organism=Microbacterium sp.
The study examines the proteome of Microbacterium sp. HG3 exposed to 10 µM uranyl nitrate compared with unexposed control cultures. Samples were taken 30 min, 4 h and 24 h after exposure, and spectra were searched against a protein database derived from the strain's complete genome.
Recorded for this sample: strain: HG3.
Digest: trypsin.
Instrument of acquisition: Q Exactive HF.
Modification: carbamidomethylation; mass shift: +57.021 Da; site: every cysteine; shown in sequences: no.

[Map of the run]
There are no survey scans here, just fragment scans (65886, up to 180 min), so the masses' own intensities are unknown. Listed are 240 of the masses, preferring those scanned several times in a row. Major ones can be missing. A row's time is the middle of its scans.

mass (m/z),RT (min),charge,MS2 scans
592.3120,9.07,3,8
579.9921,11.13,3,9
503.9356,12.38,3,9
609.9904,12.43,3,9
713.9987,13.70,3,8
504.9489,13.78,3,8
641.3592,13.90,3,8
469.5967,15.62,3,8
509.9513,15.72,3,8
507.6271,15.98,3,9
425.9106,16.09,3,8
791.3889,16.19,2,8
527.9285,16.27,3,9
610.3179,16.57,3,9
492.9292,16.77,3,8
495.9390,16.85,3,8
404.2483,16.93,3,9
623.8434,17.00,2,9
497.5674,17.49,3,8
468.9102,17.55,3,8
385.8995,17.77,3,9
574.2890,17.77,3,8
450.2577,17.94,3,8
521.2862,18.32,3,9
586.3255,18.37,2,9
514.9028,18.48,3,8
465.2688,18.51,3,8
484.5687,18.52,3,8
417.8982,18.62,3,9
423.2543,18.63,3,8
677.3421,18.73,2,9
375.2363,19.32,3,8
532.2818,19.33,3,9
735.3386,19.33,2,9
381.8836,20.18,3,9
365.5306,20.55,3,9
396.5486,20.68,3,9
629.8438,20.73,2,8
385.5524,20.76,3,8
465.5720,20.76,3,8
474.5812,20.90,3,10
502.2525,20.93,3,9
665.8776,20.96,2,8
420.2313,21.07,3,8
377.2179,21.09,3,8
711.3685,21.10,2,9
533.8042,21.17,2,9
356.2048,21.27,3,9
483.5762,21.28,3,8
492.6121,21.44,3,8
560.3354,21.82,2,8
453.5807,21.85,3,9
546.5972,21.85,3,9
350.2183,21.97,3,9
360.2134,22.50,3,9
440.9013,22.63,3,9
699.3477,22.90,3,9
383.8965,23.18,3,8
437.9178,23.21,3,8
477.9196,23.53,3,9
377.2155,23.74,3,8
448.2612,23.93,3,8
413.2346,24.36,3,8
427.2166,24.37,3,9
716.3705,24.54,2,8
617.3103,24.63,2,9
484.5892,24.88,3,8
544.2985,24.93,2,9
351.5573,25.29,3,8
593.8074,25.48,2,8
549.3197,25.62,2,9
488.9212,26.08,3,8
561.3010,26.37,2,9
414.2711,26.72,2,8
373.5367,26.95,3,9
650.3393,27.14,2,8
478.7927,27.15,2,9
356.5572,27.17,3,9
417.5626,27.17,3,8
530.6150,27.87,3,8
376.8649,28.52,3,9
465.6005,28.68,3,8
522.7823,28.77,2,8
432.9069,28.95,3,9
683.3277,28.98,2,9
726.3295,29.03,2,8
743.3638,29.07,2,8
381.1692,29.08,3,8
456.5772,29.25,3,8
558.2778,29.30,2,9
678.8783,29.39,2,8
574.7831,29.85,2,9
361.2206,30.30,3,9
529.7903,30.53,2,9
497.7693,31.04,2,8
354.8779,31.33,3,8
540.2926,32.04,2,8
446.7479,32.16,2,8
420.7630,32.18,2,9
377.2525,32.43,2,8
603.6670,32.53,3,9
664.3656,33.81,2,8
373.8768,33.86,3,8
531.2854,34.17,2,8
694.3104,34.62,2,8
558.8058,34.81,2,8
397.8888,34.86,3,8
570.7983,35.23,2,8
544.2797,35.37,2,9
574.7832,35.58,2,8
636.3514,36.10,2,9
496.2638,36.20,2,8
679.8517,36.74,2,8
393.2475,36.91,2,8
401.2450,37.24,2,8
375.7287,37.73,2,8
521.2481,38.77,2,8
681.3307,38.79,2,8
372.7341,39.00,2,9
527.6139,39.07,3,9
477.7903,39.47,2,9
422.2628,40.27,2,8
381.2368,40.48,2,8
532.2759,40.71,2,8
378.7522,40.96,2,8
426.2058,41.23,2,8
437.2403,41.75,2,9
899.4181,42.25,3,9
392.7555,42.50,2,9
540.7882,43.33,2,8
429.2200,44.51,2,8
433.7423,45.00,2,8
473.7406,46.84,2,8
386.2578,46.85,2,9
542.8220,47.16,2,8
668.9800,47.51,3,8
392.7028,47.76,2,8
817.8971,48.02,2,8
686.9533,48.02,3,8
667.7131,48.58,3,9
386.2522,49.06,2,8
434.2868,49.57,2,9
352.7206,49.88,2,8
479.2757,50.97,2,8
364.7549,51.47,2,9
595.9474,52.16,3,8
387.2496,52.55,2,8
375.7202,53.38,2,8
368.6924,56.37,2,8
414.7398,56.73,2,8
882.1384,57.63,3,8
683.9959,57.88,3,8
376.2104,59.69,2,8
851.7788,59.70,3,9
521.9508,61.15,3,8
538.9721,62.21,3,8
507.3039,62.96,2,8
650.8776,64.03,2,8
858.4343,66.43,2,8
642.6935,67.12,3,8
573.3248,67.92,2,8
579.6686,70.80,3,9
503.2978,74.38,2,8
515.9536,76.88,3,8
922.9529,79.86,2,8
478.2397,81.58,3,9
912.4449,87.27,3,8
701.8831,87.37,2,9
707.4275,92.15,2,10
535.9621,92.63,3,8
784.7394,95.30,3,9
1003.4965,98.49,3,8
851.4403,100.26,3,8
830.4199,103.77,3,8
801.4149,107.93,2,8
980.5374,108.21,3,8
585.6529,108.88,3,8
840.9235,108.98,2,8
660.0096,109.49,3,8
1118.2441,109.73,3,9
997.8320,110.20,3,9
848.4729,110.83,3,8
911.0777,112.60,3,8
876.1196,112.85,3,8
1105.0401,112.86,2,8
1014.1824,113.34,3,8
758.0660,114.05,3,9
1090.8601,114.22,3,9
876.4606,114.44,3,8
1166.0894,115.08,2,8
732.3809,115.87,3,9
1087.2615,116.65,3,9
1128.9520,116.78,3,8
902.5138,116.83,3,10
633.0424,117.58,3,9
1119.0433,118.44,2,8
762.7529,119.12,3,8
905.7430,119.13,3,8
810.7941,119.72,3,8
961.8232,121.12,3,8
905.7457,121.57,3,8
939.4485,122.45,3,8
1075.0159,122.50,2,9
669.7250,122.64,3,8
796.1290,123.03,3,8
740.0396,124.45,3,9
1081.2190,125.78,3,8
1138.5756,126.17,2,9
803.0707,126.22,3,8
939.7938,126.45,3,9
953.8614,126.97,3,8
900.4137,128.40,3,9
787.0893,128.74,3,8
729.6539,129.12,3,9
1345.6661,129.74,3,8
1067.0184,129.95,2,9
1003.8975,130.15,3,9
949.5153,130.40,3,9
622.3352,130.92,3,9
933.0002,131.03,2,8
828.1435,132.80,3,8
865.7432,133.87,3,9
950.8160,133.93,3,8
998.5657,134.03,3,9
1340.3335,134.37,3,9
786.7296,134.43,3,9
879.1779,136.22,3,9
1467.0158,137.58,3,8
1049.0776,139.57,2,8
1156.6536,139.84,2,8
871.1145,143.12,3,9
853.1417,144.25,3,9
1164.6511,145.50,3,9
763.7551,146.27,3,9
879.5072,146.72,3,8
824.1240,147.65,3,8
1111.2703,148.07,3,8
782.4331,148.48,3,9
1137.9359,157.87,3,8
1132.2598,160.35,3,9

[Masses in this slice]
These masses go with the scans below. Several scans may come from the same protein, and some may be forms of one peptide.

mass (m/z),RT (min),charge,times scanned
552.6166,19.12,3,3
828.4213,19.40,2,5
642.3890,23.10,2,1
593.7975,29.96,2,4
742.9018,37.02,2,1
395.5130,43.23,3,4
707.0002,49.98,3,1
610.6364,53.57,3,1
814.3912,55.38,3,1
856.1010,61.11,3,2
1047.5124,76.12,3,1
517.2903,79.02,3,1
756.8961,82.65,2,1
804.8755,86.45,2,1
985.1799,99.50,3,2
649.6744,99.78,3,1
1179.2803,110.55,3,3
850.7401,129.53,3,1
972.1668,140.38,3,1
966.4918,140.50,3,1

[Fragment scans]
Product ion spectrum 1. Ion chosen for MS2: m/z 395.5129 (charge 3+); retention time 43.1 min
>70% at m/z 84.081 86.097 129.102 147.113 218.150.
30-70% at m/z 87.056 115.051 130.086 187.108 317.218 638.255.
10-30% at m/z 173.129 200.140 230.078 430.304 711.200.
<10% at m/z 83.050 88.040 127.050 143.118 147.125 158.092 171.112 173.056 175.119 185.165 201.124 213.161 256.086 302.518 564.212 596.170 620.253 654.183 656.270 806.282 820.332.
Matched peaks: no assignments
Top candidate: not identified

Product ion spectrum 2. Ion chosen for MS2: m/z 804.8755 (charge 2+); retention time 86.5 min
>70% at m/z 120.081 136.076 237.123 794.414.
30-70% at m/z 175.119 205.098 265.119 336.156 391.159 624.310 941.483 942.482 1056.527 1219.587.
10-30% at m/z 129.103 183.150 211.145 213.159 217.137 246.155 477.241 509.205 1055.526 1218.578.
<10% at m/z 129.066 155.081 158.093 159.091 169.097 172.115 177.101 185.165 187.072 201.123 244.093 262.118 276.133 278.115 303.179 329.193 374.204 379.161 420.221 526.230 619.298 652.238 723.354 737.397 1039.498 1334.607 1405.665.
Matched peaks: {"y1+ +R": 175.119, "y4+ +GTS": 420.221, "y5+ +G": 477.241, "y6+ +F": 624.310, "y7+ +I": 737.397, "y8+ +G": 794.414, "y9+ +F": 941.483, "y10+ +N": 1055.526, "y11+ +Y": 1218.578, "b2+ +FG": 205.098, "b3+ +A": 276.133, "b4+ +D": 391.159, "y1-NH3+": 158.093, "a2+": 177.101, "int GA": 129.066, "int AD": 187.072, "int GAD": 244.093, "int NF": 262.118, "int YN": 278.115, "immonium F": 120.081, "immonium Y": 136.076}
Top candidate: FGADYNFGIFGGTSR (near certain, 99%)
Source protein: Class E sortase (F6W70_16735, A0AAD3X1D4, Microbacterium maritypicum)

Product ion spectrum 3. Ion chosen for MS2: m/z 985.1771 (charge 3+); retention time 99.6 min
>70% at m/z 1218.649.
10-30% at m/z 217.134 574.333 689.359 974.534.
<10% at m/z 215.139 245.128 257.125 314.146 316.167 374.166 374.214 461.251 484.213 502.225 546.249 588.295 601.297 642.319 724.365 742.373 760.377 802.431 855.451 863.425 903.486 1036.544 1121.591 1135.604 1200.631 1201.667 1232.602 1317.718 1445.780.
Matched peaks: {"y4+": 374.214, "y5+ +S": 461.251, "y6+ +L": 574.333, "y7+ +D": 689.359, "y8+ +L": 802.431, "y9+ +T": 903.486, "y10+ +A": 974.534, "y11+ +F": 1121.591, "y12+ +P": 1218.649, "y13+ +V": 1317.718, "y14+ +Q": 1445.780, "b2+ +IT": 215.139, "b6+": 588.295, "b8+ +AT": 760.377, "b10+ +LY": 1036.544, "b11+ +V": 1135.604, "y12-H2O+": 1200.631, "b7-NH3+": 642.319, "b8-H2O+": 742.373, "b9-H2O+": 855.451, "int PF-CO": 217.134, "int PF": 245.128, "int NAA": 257.125, "int GGAQ": 314.146, "int PFA": 316.167, "int STNA": 374.166}
Top candidate: ITSTNAATLYVTSGGAQVPFATLDLSGAAR (near certain, 99%)

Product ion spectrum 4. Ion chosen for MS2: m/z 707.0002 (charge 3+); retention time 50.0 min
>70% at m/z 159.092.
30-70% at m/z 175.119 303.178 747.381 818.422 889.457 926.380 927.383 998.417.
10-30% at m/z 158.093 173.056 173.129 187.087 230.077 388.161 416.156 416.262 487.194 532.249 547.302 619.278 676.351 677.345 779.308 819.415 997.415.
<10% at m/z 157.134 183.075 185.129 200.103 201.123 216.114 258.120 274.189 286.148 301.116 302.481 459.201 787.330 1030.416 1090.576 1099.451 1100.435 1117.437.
Matched peaks: {"y1+ +R": 175.119, "y3+ +GA": 303.178, "y4+ +L": 416.262, "y5+ +M": 547.302, "y6+ +E": 676.351, "y7+ +A": 747.381, "y8+ +A": 818.422, "y9+ +A": 889.457, "b3+ +GGD": 230.077, "b4+ +A": 301.116, "b8+": 787.330, "b10+ +NE": 1030.416, "b11+ +S": 1117.437, "y1-NH3+": 158.093, "y3-NH3+": 286.148, "b11-H2O+": 1099.451, "b11-NH3+": 1100.435, "int LA-CO": 157.134, "int SL-CO": 173.129, "int LA": 185.129, "int SL": 201.123}
Top candidate: GGDADSRQNESLAAAEMLGAR (near certain, 99%)
Likely interfering peptide: DGGWAFCSGGDQR (2+), giving b2+ 173.056, b4+ 416.156, b5+ 487.194, y5+ 532.249, y6+ 619.278, y7+ 779.308, y8+ 926.380, y9+ 997.415

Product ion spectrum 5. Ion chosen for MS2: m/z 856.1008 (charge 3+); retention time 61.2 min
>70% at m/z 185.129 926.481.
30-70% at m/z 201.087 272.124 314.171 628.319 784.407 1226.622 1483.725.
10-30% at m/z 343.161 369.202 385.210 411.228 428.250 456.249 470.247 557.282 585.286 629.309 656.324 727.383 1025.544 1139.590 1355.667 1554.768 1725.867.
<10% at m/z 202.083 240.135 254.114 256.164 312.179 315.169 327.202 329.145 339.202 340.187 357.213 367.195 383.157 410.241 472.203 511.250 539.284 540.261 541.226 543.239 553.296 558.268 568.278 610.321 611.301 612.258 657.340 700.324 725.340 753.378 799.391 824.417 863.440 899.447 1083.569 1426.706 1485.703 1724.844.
Matched peaks: {"y2+ +HR": 312.179, "y3+ +G": 369.202, "y4+ +T": 470.247, "y5+ +S": 557.282, "y6+ +A": 628.319, "y7+ +V": 727.383, "y8+ +G": 784.407, "y10+ +AA": 926.481, "y11+ +V": 1025.544, "y12+ +N": 1139.590, "y13+ +S": 1226.622, "y14+ +E": 1355.667, "y15+ +A": 1426.706, "y16+ +G": 1483.725, "y17+ +A": 1554.768, "b2+ +LA": 185.129, "b3+ +E": 314.171, "b4+ +A": 385.210, "b5+ +A": 456.249, "b6+ +E": 585.286, "b7+ +A": 656.324, "b10+ +SVG": 899.447, "b12+ +LA": 1083.569, "b4-H2O+": 367.195, "b8-H2O+": 725.340, "b9-H2O+": 824.417, "a4+": 357.213, "a5+": 428.250, "int AE": 201.087, "int SN": 202.083, "int AEA-H2O": 254.114, "int AEA": 272.124, "int ASVG": 315.169, "int AGAE": 329.145, "int AEAA": 343.161}
Top candidate: LAEAAEASVGLAGAESNVAAGVASTGHR (near certain, 99%)

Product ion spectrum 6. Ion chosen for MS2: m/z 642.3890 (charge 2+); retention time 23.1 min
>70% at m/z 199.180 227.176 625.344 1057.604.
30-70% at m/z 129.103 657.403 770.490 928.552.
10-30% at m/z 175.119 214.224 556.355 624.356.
Matched peaks: {"y1+ +R": 175.119, "y5+": 556.355, "y6+ +T": 657.403, "y7+ +L": 770.490, "y9+ +SA": 928.552, "y10+ +E": 1057.604, "b2+ +IL": 227.176, "a2+": 199.180}
Top candidate: ILESALTGKPVR (toss-up, 50%) / ILESAITGKPVR (toss-up, 50%)
The sequence fits with Ile and with Leu.
Source protein: DUF3039 domain-containing protein (NS220_15740, A0A147ETE1, Microbacterium testaceum)

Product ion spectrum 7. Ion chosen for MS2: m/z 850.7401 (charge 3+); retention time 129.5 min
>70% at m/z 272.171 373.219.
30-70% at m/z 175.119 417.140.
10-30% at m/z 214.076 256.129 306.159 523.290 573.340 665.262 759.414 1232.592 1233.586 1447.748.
Matched peaks: {"y1+ +R": 175.119, "y2+ +P": 272.171, "y3+ +T": 373.219, "y5+ +TV": 573.340, "y6+ +W": 759.414, "y10+": 1232.592, "b3+ +DDW": 417.140, "b5+ +FT": 665.262, "int PSA": 256.129, "y10+ isotope": 1233.586}
Top candidate: DDWFTPSALATLTDQEWTVTPR (very likely, 90%)

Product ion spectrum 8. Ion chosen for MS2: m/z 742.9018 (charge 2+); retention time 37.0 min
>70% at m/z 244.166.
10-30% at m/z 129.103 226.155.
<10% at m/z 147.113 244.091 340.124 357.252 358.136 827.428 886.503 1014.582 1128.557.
Matched peaks: {"y1+ +K": 147.113, "y2+ +P": 244.166, "y3+ +I": 357.252, "y8+": 886.503, "y9+ +K": 1014.582, "b2+ +EN": 244.091, "b3+ +N": 358.136, "b7+": 827.428, "b10+ +SVD": 1128.557, "y1-H2O+": 129.103, "y2-H2O+": 226.155, "b3-H2O+": 340.124}
Top candidate: ENNLKEVSVDIPK (near certain, 99%)

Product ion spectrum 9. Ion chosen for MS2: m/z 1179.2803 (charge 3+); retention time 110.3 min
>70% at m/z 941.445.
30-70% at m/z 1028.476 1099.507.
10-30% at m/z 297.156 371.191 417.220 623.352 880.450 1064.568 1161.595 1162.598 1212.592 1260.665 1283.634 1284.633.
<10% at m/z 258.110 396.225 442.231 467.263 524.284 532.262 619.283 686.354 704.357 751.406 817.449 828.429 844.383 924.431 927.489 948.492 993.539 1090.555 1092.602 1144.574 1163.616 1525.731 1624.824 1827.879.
Matched peaks: {"y4+": 417.220, "y6+ +SD": 619.283, "y8+ +PQ": 844.383, "y9+ +P": 941.445, "y10+ +S": 1028.476, "y11+ +A": 1099.507, "y12+ +L": 1212.592, "y13+ +A": 1283.634, "y15+ +EI": 1525.731, "b7+": 704.357, "b8+ +I": 817.449, "b9+ +M": 948.492, "b11+ +NV": 1161.595, "b12+ +V": 1260.665, "y5-NH3++": 258.110, "y9-NH3+": 924.431, "b7-H2O+": 686.354, "b11-NH3+": 1144.574, "int PAQ": 297.156, "int QEI": 371.191, "int VPAQ": 396.225, "int QEIA": 442.231, "int PAQVA": 467.263, "int PAQVAG": 524.284, "b11+ isotope": 1162.598, "y13+ isotope": 1284.633}
Top candidate: AVYPSSVIMNVVPAQVAGVQEIALASPPQSDQGGR (very likely, 90%)

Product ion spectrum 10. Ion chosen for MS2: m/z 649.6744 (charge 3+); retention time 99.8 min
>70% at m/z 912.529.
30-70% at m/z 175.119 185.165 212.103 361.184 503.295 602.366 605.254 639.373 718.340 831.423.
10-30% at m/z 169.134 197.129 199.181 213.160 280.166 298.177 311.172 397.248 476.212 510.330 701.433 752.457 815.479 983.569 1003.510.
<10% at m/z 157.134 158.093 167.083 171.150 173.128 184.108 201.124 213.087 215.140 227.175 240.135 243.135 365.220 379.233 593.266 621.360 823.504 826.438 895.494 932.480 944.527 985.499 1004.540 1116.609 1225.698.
Matched peaks: {"y1+ +R": 175.119, "y3+ +GE": 361.184, "y4+ +D": 476.212, "y5+ +E": 605.254, "y6+ +I": 718.340, "y7+ +L": 831.423, "b8+": 932.480, "b9+ +A": 1003.510, "y1-NH3+": 158.093, "b2-H2O+": 240.135, "b9-H2O+": 985.499}
Top candidate: EKVLDAFEAILIEDGER (near certain, 99%)
Likely interfering peptide: LVPVTVIELAPNVVTQVR (3+), giving b2+ 213.160, y4+ 503.295, b5+ 510.330, y5+ 602.366, y6+ 701.433, y7+ 815.479, y8+ 912.529, y9+ 983.569, y11+ 1225.698

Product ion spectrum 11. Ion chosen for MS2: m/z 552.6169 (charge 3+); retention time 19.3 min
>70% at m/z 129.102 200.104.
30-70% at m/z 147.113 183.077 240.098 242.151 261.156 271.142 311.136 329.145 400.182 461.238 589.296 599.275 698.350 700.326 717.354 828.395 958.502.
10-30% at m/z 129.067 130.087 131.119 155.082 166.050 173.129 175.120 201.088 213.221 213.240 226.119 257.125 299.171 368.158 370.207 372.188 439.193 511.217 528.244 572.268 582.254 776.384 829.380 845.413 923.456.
Matched peaks: {"y1+ +K": 147.113, "y2+ +N": 261.156, "y4+ +AE": 461.238, "y5+ +Q": 589.296, "y6+ +Q": 717.354, "y7+ +Q": 845.413, "y8+ +L": 958.502, "b2+ +AQ": 200.104, "b3+ +A": 271.142, "b4+ +E": 400.182, "b5+ +Q": 528.244, "b6+ +A": 599.275, "b7+ +V": 698.350, "y1-H2O+": 129.102, "y1-NH3+": 130.087, "y3-H2O+": 372.188, "y5-NH3+": 572.268, "y6-NH3+": 700.326, "y7-NH3+": 828.395, "b2-NH3+": 183.077, "b5-NH3+": 511.217, "b6-NH3+": 582.254, "int AE": 201.088, "int LQ": 242.151, "int QQ": 257.125, "int QAV": 299.171, "int QAE-H2O": 311.136, "int QAE": 329.145, "int LQQ": 370.207}
Top candidate: AQAEQAVLQQQAENK (near certain, 99%)

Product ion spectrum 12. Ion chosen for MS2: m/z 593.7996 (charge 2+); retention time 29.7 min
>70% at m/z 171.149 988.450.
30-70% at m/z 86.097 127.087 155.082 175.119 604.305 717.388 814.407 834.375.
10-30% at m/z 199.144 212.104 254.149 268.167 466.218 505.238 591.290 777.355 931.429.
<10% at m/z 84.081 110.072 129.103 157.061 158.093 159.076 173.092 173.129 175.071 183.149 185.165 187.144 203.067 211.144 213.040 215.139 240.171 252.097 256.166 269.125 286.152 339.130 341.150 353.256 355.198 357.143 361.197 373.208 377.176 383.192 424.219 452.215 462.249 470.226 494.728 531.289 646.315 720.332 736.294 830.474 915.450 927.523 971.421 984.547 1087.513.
Matched peaks: {"y1+ +R": 175.119, "y2+ +W": 361.197, "y3+ +T": 462.249, "y4+ +E": 591.290, "y5+ +E": 720.332, "y6+ +G": 777.355, "y7+ +G": 834.375, "y8+ +P": 931.429, "y8++": 466.218, "y9+ +G": 988.450, "y9++": 494.728, "y10+ +V": 1087.513, "b2+ +VV": 199.144, "b3+ +G": 256.166, "y1-NH3+": 158.093, "y9-NH3+": 971.421, "a2+": 171.149, "int GP-CO": 127.087, "int GP": 155.082, "int GPG": 212.104, "int VGP": 254.149, "int GPGG": 269.125}
Top candidate: VVGPGGEETWR (near certain, 99%)

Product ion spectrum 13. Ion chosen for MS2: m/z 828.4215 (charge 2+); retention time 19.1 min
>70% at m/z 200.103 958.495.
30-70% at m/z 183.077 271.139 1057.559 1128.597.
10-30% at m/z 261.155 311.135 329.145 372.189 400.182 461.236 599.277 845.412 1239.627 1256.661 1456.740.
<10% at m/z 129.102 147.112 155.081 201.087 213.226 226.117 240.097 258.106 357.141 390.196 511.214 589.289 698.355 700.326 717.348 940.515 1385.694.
Same neutral mass as scan 11, in a different charge state and at about the same time. The peaks in common include that scan's b7+, y1+, y2+, y4+, y5+, y6+, y7+ and y8+.
Matched peaks: {"y1+ +K": 147.112, "y2+ +N": 261.155, "y3+ +E": 390.196, "y4+ +A": 461.236, "y5+ +Q": 589.289, "y6+ +Q": 717.348, "y7+ +Q": 845.412, "y8+ +L": 958.495, "y9+ +V": 1057.559, "y10+ +A": 1128.597, "y11+ +Q": 1256.661, "y12+ +E": 1385.694, "y13+ +A": 1456.740, "b2+ +AQ": 200.103, "b3+ +A": 271.139, "b4+ +E": 400.182, "b6+ +QA": 599.277, "b7+ +V": 698.355, "y1-H2O+": 129.102, "y3-H2O+": 372.189, "y6-NH3+": 700.326, "y11-NH3+": 1239.627, "b2-NH3+": 183.077, "b5-NH3+": 511.214, "int AE": 201.087, "int EQ-H2O": 240.097, "int EQ": 258.106, "int QAE-H2O": 311.135, "int QAE": 329.145}
Top candidate: AQAEQAVLQQQAENK (near certain, 99%)

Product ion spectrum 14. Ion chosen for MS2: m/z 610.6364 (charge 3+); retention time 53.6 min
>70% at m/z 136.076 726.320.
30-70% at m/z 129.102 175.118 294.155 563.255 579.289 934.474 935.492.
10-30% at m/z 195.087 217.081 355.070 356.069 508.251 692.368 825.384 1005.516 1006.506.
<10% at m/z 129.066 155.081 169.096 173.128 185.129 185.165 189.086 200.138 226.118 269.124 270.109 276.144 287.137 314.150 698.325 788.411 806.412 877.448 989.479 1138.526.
Matched peaks: {"y1+ +R": 175.118, "y3++ +FE": 226.118, "y4+ +G": 508.251, "y5+ +A": 579.289, "y6+ +I": 692.368, "y7+ +N": 806.412, "y8+ +A": 877.448, "y9+ +G": 934.474, "y10+ +A": 1005.516, "b2+ +HG": 195.087, "b3+ +V": 294.155, "b6+ +PGD": 563.255, "b7+ +Y": 726.320, "b8+ +V": 825.384, "b12+": 1138.526, "y2-NH3+": 287.137, "y7-H2O+": 788.411, "b3-H2O+": 276.144, "a7+": 698.325, "int AG": 129.066, "int PG": 155.081, "int IA": 185.129, "int PGD": 270.109, "immonium Y": 136.076}
Top candidate: HGVPGDYVAGANIAGFER (near certain, 99%)

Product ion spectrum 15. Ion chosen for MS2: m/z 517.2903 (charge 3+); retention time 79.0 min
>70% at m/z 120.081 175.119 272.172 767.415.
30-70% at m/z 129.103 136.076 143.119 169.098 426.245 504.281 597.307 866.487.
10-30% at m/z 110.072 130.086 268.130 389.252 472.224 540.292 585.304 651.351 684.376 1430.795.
Matched peaks: {"y1+ +R": 175.119, "y2+ +P": 272.172, "y4+ +PG": 426.245, "y5+ +N": 540.292, "y6+ +G": 597.307, "y8+ +GL": 767.415, "y9+ +V": 866.487, "b4+": 472.224, "b5+ +L": 585.304, "b6+ +V": 684.376, "b3-H2O+": 268.130}
Top candidate: PSTWLVVGLGNPGPR (near certain, 99%)

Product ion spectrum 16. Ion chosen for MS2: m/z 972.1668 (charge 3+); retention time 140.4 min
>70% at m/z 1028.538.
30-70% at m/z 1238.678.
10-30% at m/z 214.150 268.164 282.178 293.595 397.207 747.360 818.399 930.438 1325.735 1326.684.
Matched peaks: {"y7+": 747.360, "y8+ +A": 818.399, "y10+ +PL": 1028.538, "y12+ +PL": 1238.678, "y25-NH3++": 1326.684, "int VPA": 268.164, "int PAVE": 397.207}
Top candidate: EDDVLM(+15.99)NLFVPAVESPLPLAVTDAEGR selected as M+1 (toss-up, 55%)

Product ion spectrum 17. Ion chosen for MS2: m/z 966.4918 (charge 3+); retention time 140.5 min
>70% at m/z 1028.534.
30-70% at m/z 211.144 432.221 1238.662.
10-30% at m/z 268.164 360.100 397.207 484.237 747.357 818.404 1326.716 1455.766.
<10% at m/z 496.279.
Matched peaks: {"y4+": 432.221, "y7+ +VTD": 747.357, "y8+ +A": 818.404, "y10+ +PL": 1028.534, "y12+ +PL": 1238.662, "b3+ +EDD": 360.100, "int PL": 211.144, "int VPA": 268.164, "int PAVE": 397.207, "int PAVES": 484.237}
Top candidate: EDDVLMNLFVPAVESPLPLAVTDAEGR (toss-up, 60%)

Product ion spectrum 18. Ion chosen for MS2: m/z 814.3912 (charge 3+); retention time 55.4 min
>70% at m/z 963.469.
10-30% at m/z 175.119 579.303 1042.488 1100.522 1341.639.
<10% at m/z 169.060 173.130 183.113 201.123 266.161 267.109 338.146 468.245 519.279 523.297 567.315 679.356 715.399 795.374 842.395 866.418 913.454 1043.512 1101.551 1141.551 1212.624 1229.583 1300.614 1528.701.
Matched peaks: {"y1+ +R": 175.119, "y4+ +FAW": 579.303, "y6+ +TD": 795.374, "y7+ +A": 866.418, "y8+ +P": 963.469, "y9+ +H": 1100.522, "y10+ +E": 1229.583, "y11+ +A": 1300.614, "y13+ +EV": 1528.701, "b2+ +IS": 201.123, "b7+": 679.356, "b9+ +YA": 913.454, "b10+ +E": 1042.488, "b11+ +V": 1141.551, "b12+ +A": 1212.624, "b13+ +E": 1341.639, "b2-H2O+": 183.113, "a2+": 173.130, "int EH": 267.109, "int AEH": 338.146}
Top candidate: ISVGGHQYAEVAEHPATDFAWR (near certain, 99%)

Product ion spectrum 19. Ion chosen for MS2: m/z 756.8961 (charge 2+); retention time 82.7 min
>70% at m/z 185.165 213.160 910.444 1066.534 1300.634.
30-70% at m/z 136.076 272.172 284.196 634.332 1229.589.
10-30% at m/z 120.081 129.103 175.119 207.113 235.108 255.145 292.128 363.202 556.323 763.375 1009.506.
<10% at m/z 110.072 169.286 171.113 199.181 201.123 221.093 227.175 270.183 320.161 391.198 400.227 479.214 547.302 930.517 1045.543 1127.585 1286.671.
Matched peaks: {"y1+ +R": 175.119, "y2+ +P": 272.172, "y3+ +Q": 400.227, "y4+ +F": 547.302, "y5+ +S": 634.332, "y6+ +E": 763.375, "y7+ +F": 910.444, "y8+ +V": 1009.506, "y9+ +G": 1066.534, "y10+ +Y": 1229.589, "y11+ +A": 1300.634, "b2+ +IV": 213.160, "b3+ +A": 284.196, "y2-NH3+": 255.145, "a2+": 185.165, "int VA": 171.113, "int AY-CO": 207.113, "int YG": 221.093, "int AY": 235.108, "int AYG": 292.128, "int YGV": 320.161, "int VAYG": 391.198, "immonium F": 120.081, "immonium Y": 136.076}
Top candidate: IVAYGVFESFQPR (near certain, 99%)
Source protein: Class E sortase (F6W70_16735, A0AAD3X1D4, Microbacterium maritypicum)

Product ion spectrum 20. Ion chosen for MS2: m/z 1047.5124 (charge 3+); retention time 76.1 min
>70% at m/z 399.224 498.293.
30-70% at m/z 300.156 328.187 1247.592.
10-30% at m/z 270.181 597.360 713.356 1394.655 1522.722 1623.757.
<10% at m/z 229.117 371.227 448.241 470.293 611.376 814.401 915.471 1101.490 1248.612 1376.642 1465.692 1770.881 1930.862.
Matched peaks: {"y4+": 448.241, "y6+ +HQ": 713.356, "y7+ +T": 814.401, "y8+ +T": 915.471, "y11+ +GFQ": 1247.592, "y12+ +F": 1394.655, "y13+ +A": 1465.692, "y14+ +G": 1522.722, "y15+ +T": 1623.757, "y17+ +CF": 1930.862, "b3+ +VVE": 328.187, "b4+ +A": 399.224, "b5+ +V": 498.293, "b6+ +V": 597.360, "y12-H2O+": 1376.642, "a4+": 371.227, "a5+": 470.293, "int VE": 229.117, "int AVV": 270.181, "int VEA": 300.156}
Top candidate: VVEAVVLNSGGANCFTGAFGFQTTHQTAEK (very likely, 90%)

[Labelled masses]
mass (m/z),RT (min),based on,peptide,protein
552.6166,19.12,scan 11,AQAEQAVLQQQAENK,-
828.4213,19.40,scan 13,AQAEQAVLQQQAENK,-
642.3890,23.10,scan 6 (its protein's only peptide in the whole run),ILESALTGKPVR (I or L uncertain),DUF3039 domain-containing protein (A0A147ETE1) (rests on one peptide)
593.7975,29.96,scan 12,VVGPGGEETWR,-
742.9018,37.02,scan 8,ENNLKEVSVDIPK,-
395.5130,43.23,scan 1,not assigned,-
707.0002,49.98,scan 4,GGDADSRQNESLAAAEMLGAR,-
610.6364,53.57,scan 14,HGVPGDYVAGANIAGFER,-
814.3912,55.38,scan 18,ISVGGHQYAEVAEHPATDFAWR,-
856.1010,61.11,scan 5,LAEAAEASVGLAGAESNVAAGVASTGHR,-
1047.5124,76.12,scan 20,VVEAVVLNSGGANCFTGAFGFQTTHQTAEK,-
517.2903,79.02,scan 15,PSTWLVVGLGNPGPR,-
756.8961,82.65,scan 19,IVAYGVFESFQPR,Class E sortase (A0AAD3X1D4)
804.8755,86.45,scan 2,FGADYNFGIFGGTSR,Class E sortase (A0AAD3X1D4)
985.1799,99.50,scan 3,ITSTNAATLYVTSGGAQVPFATLDLSGAAR,-
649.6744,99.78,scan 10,EKVLDAFEAILIEDGER,-
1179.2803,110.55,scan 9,AVYPSSVIMNVVPAQVAGVQEIALASPPQSDQGGR,-
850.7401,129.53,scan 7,DDWFTPSALATLTDQEWTVTPR,-
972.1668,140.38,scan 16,EDDVLM(+15.99)NLFVPAVESPLPLAVTDAEGR selected as M+1 (uncertain),-
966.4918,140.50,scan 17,EDDVLMNLFVPAVESPLPLAVTDAEGR (uncertain),-

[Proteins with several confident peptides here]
- Scans 2 and 19: 2 peptides of Class E sortase (F6W70_16735, A0AAD3X1D4, Microbacterium maritypicum). These scans cover residues 111-125 and 232-244 of its 264 residues.